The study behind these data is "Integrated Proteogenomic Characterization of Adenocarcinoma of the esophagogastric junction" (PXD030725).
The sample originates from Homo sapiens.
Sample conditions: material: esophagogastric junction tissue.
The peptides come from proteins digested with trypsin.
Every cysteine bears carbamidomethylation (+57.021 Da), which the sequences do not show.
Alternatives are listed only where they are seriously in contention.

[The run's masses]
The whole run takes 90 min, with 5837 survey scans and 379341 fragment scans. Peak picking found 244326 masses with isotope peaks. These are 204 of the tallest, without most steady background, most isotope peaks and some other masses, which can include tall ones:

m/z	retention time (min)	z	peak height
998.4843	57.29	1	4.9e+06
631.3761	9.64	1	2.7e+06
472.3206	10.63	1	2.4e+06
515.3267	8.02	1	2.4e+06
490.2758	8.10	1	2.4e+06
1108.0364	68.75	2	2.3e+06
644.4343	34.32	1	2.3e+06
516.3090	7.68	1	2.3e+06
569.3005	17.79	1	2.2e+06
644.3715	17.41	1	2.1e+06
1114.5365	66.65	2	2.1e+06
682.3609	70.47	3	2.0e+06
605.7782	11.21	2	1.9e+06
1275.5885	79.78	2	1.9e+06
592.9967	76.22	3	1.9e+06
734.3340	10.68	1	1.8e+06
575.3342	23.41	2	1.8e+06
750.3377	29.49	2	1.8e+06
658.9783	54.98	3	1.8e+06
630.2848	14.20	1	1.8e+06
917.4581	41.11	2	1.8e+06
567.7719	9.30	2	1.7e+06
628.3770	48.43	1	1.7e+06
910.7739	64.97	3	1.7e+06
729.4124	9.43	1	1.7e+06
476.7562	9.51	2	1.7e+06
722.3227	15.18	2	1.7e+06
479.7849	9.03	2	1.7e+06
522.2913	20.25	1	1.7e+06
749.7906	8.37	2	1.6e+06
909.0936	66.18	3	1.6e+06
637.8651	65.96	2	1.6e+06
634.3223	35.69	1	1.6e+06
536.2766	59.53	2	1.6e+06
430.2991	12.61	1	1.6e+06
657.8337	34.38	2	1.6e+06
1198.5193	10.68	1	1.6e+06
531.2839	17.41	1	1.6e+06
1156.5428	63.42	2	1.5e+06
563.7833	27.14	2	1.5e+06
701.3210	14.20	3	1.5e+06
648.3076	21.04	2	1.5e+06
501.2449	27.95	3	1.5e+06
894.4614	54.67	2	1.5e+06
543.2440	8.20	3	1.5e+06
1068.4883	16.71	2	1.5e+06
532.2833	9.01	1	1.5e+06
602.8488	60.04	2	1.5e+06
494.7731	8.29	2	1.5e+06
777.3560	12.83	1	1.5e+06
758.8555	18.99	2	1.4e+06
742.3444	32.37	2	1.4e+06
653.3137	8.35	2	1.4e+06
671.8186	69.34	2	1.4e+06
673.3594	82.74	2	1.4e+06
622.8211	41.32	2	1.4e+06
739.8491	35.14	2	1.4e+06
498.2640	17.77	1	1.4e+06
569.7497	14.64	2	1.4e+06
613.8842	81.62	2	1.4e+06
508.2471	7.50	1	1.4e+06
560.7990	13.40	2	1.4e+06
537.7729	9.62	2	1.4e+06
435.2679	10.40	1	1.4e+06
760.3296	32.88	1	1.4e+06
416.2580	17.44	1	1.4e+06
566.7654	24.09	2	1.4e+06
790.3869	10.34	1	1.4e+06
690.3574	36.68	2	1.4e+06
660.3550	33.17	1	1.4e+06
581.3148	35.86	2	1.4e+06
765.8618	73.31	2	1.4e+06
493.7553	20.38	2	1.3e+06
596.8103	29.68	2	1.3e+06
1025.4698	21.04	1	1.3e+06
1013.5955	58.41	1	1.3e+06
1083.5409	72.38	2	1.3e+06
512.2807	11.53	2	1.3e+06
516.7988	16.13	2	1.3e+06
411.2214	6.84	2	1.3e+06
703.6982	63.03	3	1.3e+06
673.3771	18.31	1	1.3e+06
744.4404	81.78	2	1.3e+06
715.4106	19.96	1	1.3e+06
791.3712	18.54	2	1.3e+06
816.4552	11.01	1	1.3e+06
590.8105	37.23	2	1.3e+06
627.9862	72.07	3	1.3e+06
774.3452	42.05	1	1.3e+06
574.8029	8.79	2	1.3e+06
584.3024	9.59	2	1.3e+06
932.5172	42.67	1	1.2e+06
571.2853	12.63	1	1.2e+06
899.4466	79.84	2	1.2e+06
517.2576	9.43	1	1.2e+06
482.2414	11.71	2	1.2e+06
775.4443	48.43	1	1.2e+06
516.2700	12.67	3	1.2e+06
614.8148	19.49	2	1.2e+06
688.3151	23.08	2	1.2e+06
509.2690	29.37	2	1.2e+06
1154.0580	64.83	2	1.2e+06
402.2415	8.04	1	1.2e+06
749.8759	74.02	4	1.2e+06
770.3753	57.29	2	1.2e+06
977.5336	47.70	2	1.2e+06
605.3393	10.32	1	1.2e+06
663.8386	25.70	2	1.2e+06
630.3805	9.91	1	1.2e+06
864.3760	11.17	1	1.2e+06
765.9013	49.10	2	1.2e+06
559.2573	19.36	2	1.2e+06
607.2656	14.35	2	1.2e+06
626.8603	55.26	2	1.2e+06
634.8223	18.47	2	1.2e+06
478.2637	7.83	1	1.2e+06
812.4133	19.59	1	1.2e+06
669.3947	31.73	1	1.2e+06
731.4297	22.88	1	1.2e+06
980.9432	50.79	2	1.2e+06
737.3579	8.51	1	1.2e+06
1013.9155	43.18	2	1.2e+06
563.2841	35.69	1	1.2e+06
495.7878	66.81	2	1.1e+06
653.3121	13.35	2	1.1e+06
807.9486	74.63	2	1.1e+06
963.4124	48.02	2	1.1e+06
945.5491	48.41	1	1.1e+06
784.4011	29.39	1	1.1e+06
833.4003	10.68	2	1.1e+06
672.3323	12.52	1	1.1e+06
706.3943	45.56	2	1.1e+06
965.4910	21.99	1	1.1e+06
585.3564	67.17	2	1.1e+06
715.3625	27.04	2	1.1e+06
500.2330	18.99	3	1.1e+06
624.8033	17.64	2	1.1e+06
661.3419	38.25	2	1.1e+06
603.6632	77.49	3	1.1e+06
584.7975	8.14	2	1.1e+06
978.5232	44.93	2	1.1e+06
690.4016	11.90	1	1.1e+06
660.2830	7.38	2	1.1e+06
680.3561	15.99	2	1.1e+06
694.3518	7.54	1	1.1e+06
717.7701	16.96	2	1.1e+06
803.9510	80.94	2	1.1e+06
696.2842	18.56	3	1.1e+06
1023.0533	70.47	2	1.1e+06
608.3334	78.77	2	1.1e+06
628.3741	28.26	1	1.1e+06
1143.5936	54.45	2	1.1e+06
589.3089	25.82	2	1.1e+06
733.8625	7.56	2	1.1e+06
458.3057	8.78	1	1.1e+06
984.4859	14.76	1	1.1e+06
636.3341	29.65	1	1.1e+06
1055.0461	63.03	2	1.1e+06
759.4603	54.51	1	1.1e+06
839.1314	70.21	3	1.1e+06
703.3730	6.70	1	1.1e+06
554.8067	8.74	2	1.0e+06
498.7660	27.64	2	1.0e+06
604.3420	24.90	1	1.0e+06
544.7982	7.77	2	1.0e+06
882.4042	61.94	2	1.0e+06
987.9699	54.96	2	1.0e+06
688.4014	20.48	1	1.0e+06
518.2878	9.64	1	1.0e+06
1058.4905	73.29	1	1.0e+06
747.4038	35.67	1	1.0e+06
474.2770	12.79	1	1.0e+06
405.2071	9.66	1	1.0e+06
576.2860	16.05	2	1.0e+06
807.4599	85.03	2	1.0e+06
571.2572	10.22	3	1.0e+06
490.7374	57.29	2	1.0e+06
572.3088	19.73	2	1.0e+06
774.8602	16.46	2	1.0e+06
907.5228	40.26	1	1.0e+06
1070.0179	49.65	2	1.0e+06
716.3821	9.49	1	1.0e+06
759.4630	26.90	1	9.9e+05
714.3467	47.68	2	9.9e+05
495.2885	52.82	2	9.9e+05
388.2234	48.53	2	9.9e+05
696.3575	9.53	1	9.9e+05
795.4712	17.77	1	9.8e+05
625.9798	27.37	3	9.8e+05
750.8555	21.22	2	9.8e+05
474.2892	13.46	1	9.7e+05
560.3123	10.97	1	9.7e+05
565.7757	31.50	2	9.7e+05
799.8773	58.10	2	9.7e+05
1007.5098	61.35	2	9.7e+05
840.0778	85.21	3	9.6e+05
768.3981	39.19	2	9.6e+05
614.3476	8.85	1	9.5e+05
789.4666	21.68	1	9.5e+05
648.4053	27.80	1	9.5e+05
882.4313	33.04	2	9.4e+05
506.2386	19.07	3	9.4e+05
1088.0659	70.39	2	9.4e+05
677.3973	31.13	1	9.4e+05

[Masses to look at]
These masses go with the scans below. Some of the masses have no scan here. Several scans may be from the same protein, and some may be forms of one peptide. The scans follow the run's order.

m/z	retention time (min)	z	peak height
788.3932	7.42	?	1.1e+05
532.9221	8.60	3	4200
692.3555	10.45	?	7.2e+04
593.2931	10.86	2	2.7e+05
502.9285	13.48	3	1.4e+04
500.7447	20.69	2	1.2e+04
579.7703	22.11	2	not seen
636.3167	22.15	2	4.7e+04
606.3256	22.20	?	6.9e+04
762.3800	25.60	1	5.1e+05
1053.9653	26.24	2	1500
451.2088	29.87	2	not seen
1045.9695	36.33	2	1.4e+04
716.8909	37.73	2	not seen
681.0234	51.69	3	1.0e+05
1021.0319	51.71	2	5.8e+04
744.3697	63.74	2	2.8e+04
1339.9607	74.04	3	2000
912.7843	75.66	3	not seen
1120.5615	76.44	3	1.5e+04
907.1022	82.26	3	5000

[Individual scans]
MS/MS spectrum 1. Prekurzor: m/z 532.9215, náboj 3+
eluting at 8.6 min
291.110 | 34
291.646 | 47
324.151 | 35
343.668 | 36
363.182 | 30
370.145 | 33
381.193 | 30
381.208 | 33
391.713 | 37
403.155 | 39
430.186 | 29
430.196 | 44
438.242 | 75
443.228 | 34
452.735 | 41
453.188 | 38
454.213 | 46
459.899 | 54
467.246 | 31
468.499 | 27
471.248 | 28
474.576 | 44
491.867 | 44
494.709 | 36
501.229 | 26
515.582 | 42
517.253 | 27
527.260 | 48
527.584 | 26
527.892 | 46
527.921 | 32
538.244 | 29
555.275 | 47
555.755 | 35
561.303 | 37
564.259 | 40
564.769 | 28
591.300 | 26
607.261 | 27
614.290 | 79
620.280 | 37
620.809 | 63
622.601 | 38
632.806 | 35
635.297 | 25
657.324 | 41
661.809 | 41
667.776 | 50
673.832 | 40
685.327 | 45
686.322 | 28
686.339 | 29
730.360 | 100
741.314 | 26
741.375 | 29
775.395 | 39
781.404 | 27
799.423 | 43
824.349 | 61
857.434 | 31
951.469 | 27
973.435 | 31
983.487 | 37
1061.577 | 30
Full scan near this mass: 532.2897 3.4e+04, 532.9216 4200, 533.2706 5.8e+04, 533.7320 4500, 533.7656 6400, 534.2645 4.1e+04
Shortlist:
* HPGAHQGNLASGLHSN: fair, 70%
Source protein: Tensin-1 (TNS1, Q9HBL0), if the peptide is right
Fragment assignments: 527.260 is y5; 614.290 is y6 +S; 730.360 is y15^2; 363.182 is b4; 685.327 is b7 +HQG; 983.487 is b10 +NLA; 620.809 is b13^2 +SGL; 781.404 is y8-17; 951.469 is y10-18; 555.275 is b12-18^2; 555.755 is b12-17^2; 657.324 is a7

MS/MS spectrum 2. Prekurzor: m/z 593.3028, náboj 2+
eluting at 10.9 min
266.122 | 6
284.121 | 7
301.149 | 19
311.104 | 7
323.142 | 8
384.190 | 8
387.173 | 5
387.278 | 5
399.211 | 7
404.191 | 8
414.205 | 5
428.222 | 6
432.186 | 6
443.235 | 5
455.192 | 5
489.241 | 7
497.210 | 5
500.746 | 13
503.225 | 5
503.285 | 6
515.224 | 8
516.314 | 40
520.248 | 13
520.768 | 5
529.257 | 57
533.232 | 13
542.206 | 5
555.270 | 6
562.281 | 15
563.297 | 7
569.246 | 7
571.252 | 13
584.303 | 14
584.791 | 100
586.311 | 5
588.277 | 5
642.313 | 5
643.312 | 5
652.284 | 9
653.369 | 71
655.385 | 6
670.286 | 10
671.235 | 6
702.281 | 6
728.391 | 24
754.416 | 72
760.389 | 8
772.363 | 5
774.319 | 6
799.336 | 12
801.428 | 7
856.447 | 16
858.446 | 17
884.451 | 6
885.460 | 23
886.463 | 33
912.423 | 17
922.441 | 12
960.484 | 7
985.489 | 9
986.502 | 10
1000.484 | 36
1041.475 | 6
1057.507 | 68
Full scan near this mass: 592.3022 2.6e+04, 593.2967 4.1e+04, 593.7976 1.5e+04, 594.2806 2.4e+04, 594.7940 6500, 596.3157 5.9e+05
Shortlist:
* KGDMTHELVR: firm, 99%
Source protein: Tensin-1 (TNS1, Q9HBL0)
Fragment assignments: 516.314 is y4; 653.369 is y5 +H; 754.416 is y6 +T; 885.460 is y7 +M; 443.235 is y7^2; 1000.484 is y8 +D; 500.746 is y8^2; 1057.507 is y9 +G; 529.257 is y9^2; 301.149 is b3 +KGD; 432.186 is b4 +M; 533.232 is b5 +T; 670.286 is b6 +H; 799.336 is b7 +E; 912.423 is b8 +L; 520.248 is y9-18^2; 284.121 is b3-17; 515.224 is b5-18; 652.284 is b6-18; 584.303 is precursor-18^2; 584.791 is precursor-17^2

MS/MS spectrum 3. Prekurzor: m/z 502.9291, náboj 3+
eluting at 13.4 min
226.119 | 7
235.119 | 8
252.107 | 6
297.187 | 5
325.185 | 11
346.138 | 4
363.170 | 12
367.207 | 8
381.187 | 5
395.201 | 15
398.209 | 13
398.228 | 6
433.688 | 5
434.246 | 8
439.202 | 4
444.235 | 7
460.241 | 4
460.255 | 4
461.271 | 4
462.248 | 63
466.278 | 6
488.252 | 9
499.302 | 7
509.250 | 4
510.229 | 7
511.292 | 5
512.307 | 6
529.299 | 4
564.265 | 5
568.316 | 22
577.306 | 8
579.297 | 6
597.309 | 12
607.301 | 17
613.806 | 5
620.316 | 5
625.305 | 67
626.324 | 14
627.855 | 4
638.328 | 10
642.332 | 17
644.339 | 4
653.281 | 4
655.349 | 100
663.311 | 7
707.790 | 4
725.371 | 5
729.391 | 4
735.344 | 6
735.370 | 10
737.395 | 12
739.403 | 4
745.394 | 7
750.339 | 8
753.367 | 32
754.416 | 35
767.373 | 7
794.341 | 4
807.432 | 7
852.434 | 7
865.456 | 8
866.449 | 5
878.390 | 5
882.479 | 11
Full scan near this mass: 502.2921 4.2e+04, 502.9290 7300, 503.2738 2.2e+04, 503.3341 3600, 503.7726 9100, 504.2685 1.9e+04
Shortlist:
* HPAGVYQVSGLHNK: firm, 99%
Source protein: Tensin-1 (TNS1, Q9HBL0)
Fragment assignments: 398.209 is y3 +HNK; 511.292 is y4 +L; 568.316 is y5 +G; 655.349 is y6 +S; 754.416 is y7 +V; 882.479 is y8 +Q; 235.119 is b2 +HP; 363.170 is b4 +AG; 462.248 is b5 +V; 625.305 is b6 +Y; 753.367 is b7 +Q; 852.434 is b8 +V; 381.187 is y3-17; 638.328 is y6-17; 737.395 is y7-17; 865.456 is y8-17; 444.235 is b5-18; 607.301 is b6-18; 735.370 is b7-18; 434.246 is a5; 597.309 is a6; 725.371 is a7; 226.119 is PAG internal; 252.107 is HN internal; 325.185 is PAGV internal; 395.201 is SGLH internal

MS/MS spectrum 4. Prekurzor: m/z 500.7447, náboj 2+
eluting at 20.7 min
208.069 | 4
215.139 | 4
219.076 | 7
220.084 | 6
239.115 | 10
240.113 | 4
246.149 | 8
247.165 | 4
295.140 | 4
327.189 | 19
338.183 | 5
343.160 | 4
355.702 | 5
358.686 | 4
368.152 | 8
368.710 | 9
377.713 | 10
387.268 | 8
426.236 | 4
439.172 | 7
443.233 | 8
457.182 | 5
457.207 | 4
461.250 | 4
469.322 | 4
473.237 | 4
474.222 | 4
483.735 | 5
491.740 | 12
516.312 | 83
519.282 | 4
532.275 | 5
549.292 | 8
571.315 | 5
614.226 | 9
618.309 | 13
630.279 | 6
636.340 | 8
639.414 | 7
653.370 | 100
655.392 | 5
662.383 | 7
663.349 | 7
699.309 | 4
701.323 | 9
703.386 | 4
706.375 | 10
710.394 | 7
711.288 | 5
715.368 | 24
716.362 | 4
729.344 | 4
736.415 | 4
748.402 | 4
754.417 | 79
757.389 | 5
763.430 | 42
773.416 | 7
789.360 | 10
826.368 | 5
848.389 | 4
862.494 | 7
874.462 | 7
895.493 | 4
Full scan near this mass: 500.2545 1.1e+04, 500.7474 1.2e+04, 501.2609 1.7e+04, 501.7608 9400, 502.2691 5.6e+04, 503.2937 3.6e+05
Against scan 2, the neutral mass is about 185.12 Da lighter. Shared peaks include scan 2's y4, y5, y6 and y7^2. Shifted by that mass: that scan's b7 to 614.226 (b5 here).
Shortlist:
* DMTHELVR: firm, 99%
Source protein: Tensin-1 (TNS1, Q9HBL0)
Fragment assignments: 387.268 is y3 +LVR; 516.312 is y4 +E; 653.370 is y5 +H; 327.189 is y5^2; 754.417 is y6 +T; 377.713 is y6^2; 443.233 is y7^2 +M; 614.226 is b5; 826.368 is b7 +LV; 636.340 is y5-17; 736.415 is y6-18; 368.710 is y6-18^2; 219.076 is a2; 491.740 is precursor-18^2; 239.115 is TH internal

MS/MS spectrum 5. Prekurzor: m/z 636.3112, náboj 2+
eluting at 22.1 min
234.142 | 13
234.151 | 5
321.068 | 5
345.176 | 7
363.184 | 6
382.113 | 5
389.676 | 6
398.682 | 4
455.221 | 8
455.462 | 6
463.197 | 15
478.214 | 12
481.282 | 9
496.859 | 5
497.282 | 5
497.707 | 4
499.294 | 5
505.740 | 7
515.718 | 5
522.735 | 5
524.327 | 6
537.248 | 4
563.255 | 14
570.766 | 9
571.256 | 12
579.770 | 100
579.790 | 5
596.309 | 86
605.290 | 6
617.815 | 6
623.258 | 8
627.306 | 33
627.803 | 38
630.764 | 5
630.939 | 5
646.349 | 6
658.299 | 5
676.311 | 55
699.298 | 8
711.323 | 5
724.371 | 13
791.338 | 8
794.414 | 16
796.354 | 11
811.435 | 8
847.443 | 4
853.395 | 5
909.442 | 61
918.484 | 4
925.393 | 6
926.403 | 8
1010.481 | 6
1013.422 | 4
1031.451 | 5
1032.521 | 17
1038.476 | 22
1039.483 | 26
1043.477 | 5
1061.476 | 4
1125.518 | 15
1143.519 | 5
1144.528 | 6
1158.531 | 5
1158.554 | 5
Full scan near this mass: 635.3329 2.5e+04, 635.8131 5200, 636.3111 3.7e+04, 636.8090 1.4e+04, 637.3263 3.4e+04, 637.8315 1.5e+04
Shortlist:
* IPNRDPTDESK: firm, 99%
Source protein: Tensin-1 (TNS1, Q9HBL0)
Fragment assignments: 234.142 is y2 +SK; 363.184 is y3 +E; 478.214 is y4 +D; 676.311 is y6 +PT; 791.338 is y7 +D; 1061.476 is y9 +NR; 1158.531 is y10 +P; 579.770 is y10^2; 481.282 is b4; 596.309 is b5 +D; 794.414 is b7 +PT; 909.442 is b8 +D; 455.221 is b8^2; 1038.476 is b9 +E; 1125.518 is b10 +S; 563.255 is b10^2; 345.176 is y3-18; 658.299 is y6-18; 1043.477 is y9-18; 522.735 is y9-17^2; 570.766 is y10-18^2; 571.256 is y10-17^2; 1010.481 is a9; 627.306 is precursor-18^2; 627.803 is precursor-17^2; 1039.483 is b9+i

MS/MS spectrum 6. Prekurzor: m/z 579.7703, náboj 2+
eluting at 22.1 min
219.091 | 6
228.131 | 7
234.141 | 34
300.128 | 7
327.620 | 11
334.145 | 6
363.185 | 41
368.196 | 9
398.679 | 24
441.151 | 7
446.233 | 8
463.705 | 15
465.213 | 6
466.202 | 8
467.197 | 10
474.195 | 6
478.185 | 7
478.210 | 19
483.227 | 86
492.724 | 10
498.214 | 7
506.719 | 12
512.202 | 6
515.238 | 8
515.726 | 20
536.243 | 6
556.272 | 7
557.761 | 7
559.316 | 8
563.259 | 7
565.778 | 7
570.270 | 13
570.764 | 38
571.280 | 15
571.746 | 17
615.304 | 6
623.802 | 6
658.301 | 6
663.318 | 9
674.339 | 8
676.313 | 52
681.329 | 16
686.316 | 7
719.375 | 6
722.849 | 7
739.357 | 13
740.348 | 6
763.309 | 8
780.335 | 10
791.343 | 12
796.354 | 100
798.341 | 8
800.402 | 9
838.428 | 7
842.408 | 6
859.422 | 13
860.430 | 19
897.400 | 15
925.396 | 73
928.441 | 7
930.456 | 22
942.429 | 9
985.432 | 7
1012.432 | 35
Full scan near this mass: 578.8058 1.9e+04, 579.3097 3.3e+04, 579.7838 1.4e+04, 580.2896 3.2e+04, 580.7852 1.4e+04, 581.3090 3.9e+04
Relative to scan 5, this peptide measures about 113.08 Da lighter. Recurring here: scan 5's y2, y3, y4, y6 and y7. Moved by the same mass, divided by the ion's charge: that scan's b4 to 368.196 (b3 here), b5 to 483.227 (b4 here), b7 to 681.329 (b6 here), b8 to 796.354 (b7 here), b8^2 to 398.679 (b7^2 here).
Shortlist:
* PNRDPTDESK: firm, 99%
Source protein: Tensin-1 (TNS1, Q9HBL0)
Fragment assignments: 234.141 is y2 +SK; 363.185 is y3 +E; 478.210 is y4 +D; 676.313 is y6 +PT; 791.343 is y7 +D; 368.196 is b3 +PNR; 483.227 is b4 +D; 681.329 is b6 +PT; 796.354 is b7 +D; 398.679 is b7^2; 925.396 is b8 +E; 1012.432 is b9 +S; 506.719 is b9^2; 658.301 is y6-18; 465.213 is b4-18; 466.202 is b4-17; 563.259 is b5-17; 663.318 is b6-18; 498.214 is b9-17^2; 897.400 is a8; 570.764 is precursor-18^2

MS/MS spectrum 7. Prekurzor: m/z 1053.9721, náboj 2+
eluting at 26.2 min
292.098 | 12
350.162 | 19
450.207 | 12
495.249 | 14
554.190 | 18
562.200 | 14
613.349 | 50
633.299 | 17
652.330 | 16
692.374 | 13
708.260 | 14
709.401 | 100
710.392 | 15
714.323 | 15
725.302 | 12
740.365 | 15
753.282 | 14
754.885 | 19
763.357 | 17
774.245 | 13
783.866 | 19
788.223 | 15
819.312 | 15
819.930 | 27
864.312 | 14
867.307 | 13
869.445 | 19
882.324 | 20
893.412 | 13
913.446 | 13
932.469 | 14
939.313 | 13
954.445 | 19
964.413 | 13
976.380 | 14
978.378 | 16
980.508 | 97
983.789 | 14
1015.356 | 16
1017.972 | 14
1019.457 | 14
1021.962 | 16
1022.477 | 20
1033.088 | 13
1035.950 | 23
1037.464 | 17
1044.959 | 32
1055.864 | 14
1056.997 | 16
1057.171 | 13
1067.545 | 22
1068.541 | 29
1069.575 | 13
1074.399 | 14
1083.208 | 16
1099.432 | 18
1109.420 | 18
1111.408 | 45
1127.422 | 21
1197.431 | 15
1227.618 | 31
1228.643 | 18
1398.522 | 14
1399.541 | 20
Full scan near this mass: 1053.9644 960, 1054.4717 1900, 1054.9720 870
Shortlist:
* EAFEEM(ox)EGTSPSSPPPSGVR: good, 90%
Source protein: Tensin-1 (TNS1, Q9HBL0)
Fragment assignments: 709.401 is y7; 980.508 is y10 +PSS; 1067.545 is y11 +S; 753.282 is b6; 882.324 is b7 +E; 1127.422 is b10 +GTS; 1398.522 is b13 +PSS; 692.374 is y7-17; 864.312 is b7-18; 1109.420 is b10-18; 1099.432 is a10; 1044.959 is precursor-18^2; 1068.541 is y11+i

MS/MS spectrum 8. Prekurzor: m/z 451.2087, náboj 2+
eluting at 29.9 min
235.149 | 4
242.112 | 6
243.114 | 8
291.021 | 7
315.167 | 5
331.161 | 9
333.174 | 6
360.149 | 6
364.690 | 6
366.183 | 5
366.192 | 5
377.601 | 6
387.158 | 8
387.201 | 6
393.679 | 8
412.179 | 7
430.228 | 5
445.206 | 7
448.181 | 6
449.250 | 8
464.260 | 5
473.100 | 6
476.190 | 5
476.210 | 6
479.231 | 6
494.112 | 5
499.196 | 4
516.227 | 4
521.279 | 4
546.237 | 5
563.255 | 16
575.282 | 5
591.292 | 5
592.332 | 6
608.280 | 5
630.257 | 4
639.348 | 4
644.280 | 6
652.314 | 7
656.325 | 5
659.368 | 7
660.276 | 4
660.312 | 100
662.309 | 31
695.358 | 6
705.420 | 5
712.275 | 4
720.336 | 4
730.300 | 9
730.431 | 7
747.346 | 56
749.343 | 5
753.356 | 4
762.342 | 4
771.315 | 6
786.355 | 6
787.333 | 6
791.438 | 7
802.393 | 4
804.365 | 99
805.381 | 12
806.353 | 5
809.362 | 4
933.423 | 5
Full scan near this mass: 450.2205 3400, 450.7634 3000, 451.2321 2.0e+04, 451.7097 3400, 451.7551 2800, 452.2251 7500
Shortlist:
* PGSPCLDR: firm, 99%
Source protein: Tensin-1 (TNS1, Q9HBL0)
Fragment assignments: 563.255 is y4; 660.312 is y5 +P; 747.346 is y6 +S; 804.365 is y7 +G; 242.112 is b3 +PGS; 499.196 is b5 +PC; 546.237 is y4-17; 786.355 is y7-18; 787.333 is y7-17; 393.679 is y7-18^2

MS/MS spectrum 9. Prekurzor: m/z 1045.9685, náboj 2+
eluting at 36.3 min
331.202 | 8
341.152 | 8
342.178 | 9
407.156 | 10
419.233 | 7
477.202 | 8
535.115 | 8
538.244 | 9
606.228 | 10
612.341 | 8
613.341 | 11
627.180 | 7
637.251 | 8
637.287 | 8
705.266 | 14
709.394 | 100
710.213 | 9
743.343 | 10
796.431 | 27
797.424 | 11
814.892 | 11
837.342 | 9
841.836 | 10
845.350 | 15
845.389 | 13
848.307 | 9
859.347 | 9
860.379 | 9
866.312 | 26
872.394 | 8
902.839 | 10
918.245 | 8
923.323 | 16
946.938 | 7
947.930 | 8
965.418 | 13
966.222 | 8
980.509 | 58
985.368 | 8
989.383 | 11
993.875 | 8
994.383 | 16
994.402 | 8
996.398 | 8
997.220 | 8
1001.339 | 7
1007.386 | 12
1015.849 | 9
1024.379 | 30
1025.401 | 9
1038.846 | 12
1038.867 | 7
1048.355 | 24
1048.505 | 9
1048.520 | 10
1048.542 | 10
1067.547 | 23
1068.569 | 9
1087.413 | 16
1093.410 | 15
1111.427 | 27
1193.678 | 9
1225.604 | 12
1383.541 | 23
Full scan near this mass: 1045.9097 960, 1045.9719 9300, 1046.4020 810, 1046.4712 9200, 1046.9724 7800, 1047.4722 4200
Relative to scan 7, this peptide measures about 16.01 Da lighter. The peaks in common include that scan's y7, y10 and y11. Shifted by that mass: that scan's b7 to 866.312, b10 to 1111.427.
Shortlist:
* EAFEEMEGTSPSSPPPSGVR: good, 90%
Source protein: Tensin-1 (TNS1, Q9HBL0)
Fragment assignments: 331.202 is y3 +GVR; 612.341 is y6 +PPS; 709.394 is y7 +P; 796.431 is y8 +S; 980.509 is y10 +PS; 1067.547 is y11 +S; 1225.604 is y13 +GT; 743.343 is y15^2 +ME; 872.394 is y17^2 +EE; 477.202 is b4; 606.228 is b5 +E; 866.312 is b7 +ME; 923.323 is b8 +G; 1024.379 is b9 +T; 1111.427 is b10 +S; 848.307 is b7-18; 1093.410 is b10-18

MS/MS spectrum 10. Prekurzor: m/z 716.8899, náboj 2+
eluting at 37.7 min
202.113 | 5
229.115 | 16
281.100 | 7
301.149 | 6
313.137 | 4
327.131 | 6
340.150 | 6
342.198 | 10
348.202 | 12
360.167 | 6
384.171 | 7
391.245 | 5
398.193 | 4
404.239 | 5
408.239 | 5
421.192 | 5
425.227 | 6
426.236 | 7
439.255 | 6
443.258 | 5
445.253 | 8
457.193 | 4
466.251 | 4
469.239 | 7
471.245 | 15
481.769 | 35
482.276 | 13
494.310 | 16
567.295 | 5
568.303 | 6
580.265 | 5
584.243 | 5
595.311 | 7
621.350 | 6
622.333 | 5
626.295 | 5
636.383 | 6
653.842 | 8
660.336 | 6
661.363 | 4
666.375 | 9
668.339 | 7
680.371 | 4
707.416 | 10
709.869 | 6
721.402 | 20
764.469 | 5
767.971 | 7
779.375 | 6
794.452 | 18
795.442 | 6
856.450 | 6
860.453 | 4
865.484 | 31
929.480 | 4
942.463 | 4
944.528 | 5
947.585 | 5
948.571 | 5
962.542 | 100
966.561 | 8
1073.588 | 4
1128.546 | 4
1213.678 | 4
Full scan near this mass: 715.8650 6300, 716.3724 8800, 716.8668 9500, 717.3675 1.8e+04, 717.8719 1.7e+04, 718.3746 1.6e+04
Shortlist:
* LDLEPASAAAPLHK: firm, 99%
Source protein: Tensin-1 (TNS1, Q9HBL0)
Fragment assignments: 494.310 is y4; 636.383 is y6 +AA; 707.416 is y7 +A; 794.452 is y8 +S; 865.484 is y9 +A; 962.542 is y10 +P; 481.769 is y10^2; 229.115 is b2 +LD; 342.198 is b3 +L; 471.245 is b4 +E; 568.303 is b5 +P; 944.528 is y10-18; 1073.588 is y11-18; 301.149 is ASAA internal; 348.202 is PLH internal; 469.239 is PASAAA internal

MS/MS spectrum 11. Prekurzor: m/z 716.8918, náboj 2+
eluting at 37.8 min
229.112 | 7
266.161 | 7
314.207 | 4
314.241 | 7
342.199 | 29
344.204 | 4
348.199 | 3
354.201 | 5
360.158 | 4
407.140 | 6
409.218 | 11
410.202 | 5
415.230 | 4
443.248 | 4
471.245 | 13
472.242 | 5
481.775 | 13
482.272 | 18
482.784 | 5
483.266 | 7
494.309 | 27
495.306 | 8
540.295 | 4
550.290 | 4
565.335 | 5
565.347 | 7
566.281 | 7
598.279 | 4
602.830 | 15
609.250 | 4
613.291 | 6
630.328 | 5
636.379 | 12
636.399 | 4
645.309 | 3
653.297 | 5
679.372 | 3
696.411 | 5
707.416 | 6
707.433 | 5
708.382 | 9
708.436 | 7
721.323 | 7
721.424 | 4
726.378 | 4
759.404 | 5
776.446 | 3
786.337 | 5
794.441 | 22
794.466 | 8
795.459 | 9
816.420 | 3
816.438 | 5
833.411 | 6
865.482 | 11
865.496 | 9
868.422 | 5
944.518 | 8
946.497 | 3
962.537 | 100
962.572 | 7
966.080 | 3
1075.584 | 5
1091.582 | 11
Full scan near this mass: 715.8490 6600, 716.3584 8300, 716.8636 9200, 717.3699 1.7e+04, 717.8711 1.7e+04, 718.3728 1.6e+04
Same precursor as scan 10 and at about the same time. The peaks in common include that scan's b4, y4, y6, y7, y8, y9, y10 and y10^2.
Shortlist:
* LDLEPASAAAPLHK: firm, 99%
Source protein: Tensin-1 (TNS1, Q9HBL0)
Fragment assignments: 494.309 is y4; 565.347 is y5 +A; 636.379 is y6 +A; 707.416 is y7 +A; 794.441 is y8 +S; 865.496 is y9 +A; 962.537 is y10 +P; 481.775 is y10^2; 1091.582 is y11 +E; 602.830 is y12^2 +L; 342.199 is b3 +LDL; 471.245 is b4 +E; 726.378 is b7 +PAS; 266.161 is y2-18; 776.446 is y8-18; 944.518 is y10-18; 550.290 is b5-18; 314.207 is a3; 443.248 is a4; 708.382 is precursor-17^2

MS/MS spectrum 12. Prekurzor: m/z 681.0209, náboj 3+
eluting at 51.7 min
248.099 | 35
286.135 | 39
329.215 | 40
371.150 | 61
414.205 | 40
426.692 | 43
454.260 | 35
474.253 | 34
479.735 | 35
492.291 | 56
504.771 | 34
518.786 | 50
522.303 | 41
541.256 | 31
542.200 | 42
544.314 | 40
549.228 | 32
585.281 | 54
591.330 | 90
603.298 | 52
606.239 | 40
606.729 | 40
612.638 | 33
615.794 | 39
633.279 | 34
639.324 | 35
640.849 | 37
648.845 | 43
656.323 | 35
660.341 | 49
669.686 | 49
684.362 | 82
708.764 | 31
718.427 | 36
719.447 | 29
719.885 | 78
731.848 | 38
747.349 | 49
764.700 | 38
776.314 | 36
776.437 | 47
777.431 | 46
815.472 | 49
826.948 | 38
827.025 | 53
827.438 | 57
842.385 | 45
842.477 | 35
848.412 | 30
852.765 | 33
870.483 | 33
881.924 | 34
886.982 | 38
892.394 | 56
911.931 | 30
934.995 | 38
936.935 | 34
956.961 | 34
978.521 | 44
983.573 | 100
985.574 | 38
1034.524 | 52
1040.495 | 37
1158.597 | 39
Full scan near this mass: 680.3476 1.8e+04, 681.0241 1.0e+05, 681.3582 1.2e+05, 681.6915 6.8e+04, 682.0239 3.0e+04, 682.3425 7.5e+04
Shortlist:
* ATSETLAADPTPAATIVHFK: good, 90%
Source protein: Tensin-1 (TNS1, Q9HBL0)
Fragment assignments: 815.472 is y7; 983.573 is y9 +PA; 492.291 is y9^2; 591.330 is y11^2 +PT; 648.845 is y12^2 +D; 684.362 is y13^2 +A; 719.885 is y14^2 +A; 776.437 is y15^2 +L; 826.948 is y16^2 +T; 934.995 is y18^2 +SE; 603.298 is b6; 371.150 is b4-18; 585.281 is b6-18; 656.323 is b7-18; 842.385 is b9-18; 1040.495 is b11-18

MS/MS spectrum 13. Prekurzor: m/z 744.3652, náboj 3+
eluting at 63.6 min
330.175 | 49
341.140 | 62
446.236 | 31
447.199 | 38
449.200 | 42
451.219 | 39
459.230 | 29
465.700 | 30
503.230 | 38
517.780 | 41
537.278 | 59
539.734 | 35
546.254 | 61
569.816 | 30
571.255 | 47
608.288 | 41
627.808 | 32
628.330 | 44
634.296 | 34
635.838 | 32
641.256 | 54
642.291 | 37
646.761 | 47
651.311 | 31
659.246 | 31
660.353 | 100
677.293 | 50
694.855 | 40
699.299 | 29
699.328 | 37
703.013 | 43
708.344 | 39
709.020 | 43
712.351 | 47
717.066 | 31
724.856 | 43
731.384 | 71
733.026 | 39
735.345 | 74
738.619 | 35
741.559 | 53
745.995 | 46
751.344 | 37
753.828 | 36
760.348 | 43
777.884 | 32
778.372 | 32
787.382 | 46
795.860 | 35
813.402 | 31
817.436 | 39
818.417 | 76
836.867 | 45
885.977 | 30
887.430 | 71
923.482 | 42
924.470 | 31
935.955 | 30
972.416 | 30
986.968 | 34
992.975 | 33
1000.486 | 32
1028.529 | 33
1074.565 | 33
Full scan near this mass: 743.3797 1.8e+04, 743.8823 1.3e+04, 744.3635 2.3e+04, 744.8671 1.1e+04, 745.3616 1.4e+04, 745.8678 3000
Shortlist:
* LKGCPNEPNFGSLSALVYQH: tentative, 50%
Source protein: Tensin-1 (TNS1, Q9HBL0), if the peptide is right
Fragment assignments: 447.199 is y3 +YQH; 330.175 is y5^2 +LV; 817.436 is y7 +SA; 1074.565 is y10 +GSL; 459.230 is b4; 651.311 is b12^2; 708.344 is y13-17^2; 642.291 is b12-18^2; 699.328 is b13-17^2; 777.884 is b15-18^2; 778.372 is b15-17^2

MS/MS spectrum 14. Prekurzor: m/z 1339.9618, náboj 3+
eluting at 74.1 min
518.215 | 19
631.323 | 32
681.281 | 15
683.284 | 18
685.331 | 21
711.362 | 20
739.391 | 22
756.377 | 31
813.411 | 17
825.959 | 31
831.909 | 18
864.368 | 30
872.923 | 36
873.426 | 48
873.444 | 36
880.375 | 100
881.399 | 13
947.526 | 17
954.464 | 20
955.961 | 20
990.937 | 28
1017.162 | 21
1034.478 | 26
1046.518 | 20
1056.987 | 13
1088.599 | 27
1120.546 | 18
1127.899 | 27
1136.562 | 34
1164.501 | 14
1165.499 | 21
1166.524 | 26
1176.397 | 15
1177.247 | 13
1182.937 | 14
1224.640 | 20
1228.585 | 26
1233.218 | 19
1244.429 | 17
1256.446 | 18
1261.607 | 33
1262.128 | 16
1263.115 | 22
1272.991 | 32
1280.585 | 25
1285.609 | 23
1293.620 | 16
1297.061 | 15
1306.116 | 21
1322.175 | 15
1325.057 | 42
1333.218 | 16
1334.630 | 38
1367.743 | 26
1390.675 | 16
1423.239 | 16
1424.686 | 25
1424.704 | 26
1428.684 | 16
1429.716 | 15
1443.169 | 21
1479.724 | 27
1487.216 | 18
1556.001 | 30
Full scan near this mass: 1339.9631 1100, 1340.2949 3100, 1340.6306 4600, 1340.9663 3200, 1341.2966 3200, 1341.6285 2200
Shortlist:
* QSSASGYQAPSTPSFPVSPAYYPGLSSPATSPSPDSAAFR: tentative, 55%
Source protein: Tensin-1 (TNS1, Q9HBL0), if the peptide is right
Fragment assignments: 1034.478 is y10; 1390.675 is y14; 872.923 is y18^2; 954.464 is y19^2 +Y; 1261.607 is y25^2; 518.215 is b6; 681.281 is b7 +Y; 880.375 is b9 +QA; 1165.499 is b12 +PST; 1285.609 is y13-18; 873.426 is y18^2+i

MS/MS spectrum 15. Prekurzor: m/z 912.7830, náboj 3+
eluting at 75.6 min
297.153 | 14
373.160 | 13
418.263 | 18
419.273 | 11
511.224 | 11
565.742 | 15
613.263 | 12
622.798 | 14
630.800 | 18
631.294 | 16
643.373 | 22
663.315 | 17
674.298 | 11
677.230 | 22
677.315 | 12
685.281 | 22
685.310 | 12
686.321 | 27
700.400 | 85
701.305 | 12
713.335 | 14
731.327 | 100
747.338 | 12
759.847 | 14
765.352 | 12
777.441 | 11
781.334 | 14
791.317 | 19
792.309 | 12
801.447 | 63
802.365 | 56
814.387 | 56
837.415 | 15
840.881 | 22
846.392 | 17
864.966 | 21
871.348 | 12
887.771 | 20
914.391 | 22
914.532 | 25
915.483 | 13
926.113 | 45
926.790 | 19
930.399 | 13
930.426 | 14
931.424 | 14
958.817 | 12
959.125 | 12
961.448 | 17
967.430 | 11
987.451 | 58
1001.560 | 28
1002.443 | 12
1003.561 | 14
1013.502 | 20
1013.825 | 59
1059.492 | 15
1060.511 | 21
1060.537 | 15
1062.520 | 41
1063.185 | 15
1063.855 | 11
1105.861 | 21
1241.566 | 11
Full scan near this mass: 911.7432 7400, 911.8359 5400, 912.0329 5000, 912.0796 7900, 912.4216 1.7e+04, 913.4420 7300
Shortlist:
* QGAACNVLFVNSVDMESLTGPQAISK: good, 90%
Source protein: Tensin-1 (TNS1, Q9HBL0)
Fragment assignments: 418.263 is y4; 643.373 is y6 +PQ; 700.400 is y7 +G; 801.447 is y8 +T; 914.532 is y9 +L; 1001.560 is y10 +S; 701.305 is b7; 814.387 is b8 +L; 961.448 is b9 +F; 1060.537 is b10 +V; 297.153 is PQA internal
Apparently also in the isolation window: FGQDFSTFLEAGVEM(ox)AGQAPSQEDR (3+), giving 731.327 is y6; 802.365 is y7; 930.399 is b8; 930.426 is y8; 987.451 is y9

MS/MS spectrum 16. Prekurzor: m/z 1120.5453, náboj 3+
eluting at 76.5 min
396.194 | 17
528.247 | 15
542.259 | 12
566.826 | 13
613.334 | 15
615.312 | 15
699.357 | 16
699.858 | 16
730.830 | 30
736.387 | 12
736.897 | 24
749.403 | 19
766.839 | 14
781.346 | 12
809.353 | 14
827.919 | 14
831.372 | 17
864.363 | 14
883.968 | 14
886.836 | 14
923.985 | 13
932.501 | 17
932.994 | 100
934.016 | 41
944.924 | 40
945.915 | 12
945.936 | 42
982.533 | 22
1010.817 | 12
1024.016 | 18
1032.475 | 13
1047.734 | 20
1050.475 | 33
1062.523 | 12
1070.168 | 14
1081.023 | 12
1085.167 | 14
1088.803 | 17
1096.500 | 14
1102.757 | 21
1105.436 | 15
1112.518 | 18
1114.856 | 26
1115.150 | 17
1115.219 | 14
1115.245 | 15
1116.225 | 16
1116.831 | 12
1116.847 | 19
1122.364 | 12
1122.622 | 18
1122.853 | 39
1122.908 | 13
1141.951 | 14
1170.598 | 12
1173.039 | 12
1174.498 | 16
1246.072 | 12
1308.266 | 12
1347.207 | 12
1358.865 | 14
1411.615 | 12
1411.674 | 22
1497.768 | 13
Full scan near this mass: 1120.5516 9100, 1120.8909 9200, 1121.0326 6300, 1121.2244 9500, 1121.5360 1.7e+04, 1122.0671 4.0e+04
Shortlist:
* KQGSTTDNACHLFAELDPNQPASAIVNFVSK: tentative, 60%
Source protein: Tensin-1 (TNS1, Q9HBL0), if the peptide is right
Fragment assignments: 566.826 is y11^2; 736.387 is y14^2 +PNQ; 1024.016 is y19^2; 730.830 is b13^2; 944.924 is b17^2; 1050.475 is b19^2 +PN; 1114.856 is precursor-17^3

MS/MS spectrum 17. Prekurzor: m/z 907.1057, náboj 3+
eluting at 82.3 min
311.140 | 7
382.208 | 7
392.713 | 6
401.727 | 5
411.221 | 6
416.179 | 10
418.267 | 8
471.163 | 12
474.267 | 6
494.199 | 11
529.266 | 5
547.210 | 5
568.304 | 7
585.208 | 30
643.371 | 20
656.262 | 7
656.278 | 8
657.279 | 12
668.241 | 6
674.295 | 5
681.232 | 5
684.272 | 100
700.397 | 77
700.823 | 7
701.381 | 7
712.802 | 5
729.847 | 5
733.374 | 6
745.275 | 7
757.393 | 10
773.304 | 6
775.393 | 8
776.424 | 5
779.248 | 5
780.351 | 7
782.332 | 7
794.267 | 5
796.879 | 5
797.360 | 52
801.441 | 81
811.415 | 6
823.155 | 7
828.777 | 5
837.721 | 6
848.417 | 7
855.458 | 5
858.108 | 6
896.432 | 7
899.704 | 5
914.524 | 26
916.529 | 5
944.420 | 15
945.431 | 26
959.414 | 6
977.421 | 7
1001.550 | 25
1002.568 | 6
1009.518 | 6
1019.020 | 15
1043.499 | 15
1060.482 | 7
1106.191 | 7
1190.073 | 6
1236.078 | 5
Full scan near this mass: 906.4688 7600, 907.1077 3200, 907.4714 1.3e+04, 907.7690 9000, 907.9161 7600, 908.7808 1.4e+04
Compared with scan 15, the neutral mass is about 17.03 Da lighter. The peaks in common include that scan's y4, y6, y7, y8, y9 and y10. Moved by the same mass: that scan's b7 to 684.272, b8 to 797.360, b9 to 944.420, b10 to 1043.499.
Shortlist:
* (pyro)-QGAACNVLFVNSVDMESLTGPQAISK: firm, 99%
Source protein: Tensin-1 (TNS1, Q9HBL0)
Fragment assignments: 418.267 is y4; 643.371 is y6 +PQ; 700.397 is y7 +G; 801.441 is y8 +T; 914.524 is y9 +L; 1001.550 is y10 +S; 311.140 is b4; 471.163 is b5 +C; 585.208 is b6 +N; 684.272 is b7 +V; 797.360 is b8 +L; 944.420 is b9 +F; 1043.499 is b10 +V; 392.713 is y8-17^2; 729.847 is y14-17^2; 1009.518 is y19-18^2; 656.278 is a7; 474.267 is NVLF internal

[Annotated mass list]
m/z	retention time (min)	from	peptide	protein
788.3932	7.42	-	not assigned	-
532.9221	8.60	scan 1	HPGAHQGNLASGLHSN (uncertain)	TNS1, if the peptide is right
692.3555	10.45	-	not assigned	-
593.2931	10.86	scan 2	KGDMTHELVR	TNS1
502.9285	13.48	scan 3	HPAGVYQVSGLHNK	TNS1
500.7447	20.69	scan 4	DMTHELVR	TNS1
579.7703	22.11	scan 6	PNRDPTDESK	TNS1
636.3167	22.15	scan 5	IPNRDPTDESK	TNS1
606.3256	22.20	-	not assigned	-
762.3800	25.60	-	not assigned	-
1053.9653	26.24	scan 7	EAFEEM(ox)EGTSPSSPPPSGVR	TNS1
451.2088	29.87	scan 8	PGSPCLDR	TNS1
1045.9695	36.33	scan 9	EAFEEMEGTSPSSPPPSGVR	TNS1
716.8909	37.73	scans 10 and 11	LDLEPASAAAPLHK	TNS1
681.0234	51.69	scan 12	ATSETLAADPTPAATIVHFK	TNS1
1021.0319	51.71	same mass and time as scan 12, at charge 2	ATSETLAADPTPAATIVHFK	TNS1
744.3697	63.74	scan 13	LKGCPNEPNFGSLSALVYQH (only a guess)	TNS1, if the peptide is right
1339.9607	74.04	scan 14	QSSASGYQAPSTPSFPVSPAYYPGLSSPATSPSPDSAAFR (uncertain)	TNS1, if the peptide is right
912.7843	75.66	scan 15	QGAACNVLFVNSVDMESLTGPQAISK	TNS1
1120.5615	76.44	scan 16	KQGSTTDNACHLFAELDPNQPASAIVNFVSK (uncertain)	TNS1, if the peptide is right
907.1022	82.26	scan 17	(pyro)-QGAACNVLFVNSVDMESLTGPQAISK	TNS1

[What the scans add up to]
- Scans 2, 3, 4, 5, 6, 7, 8, 9, 10, 11, 12, 15 and 17: 10 peptides of Tensin-1 (TNS1, Q9HBL0). These scans cover residues 842-855, 1076-1095, 1353-1366, 1416-1423, 1620-1629, 1674-1684 and 1699-1744 of its 1839 residues. Scans 1, 13, 14 and 16 may belong here too.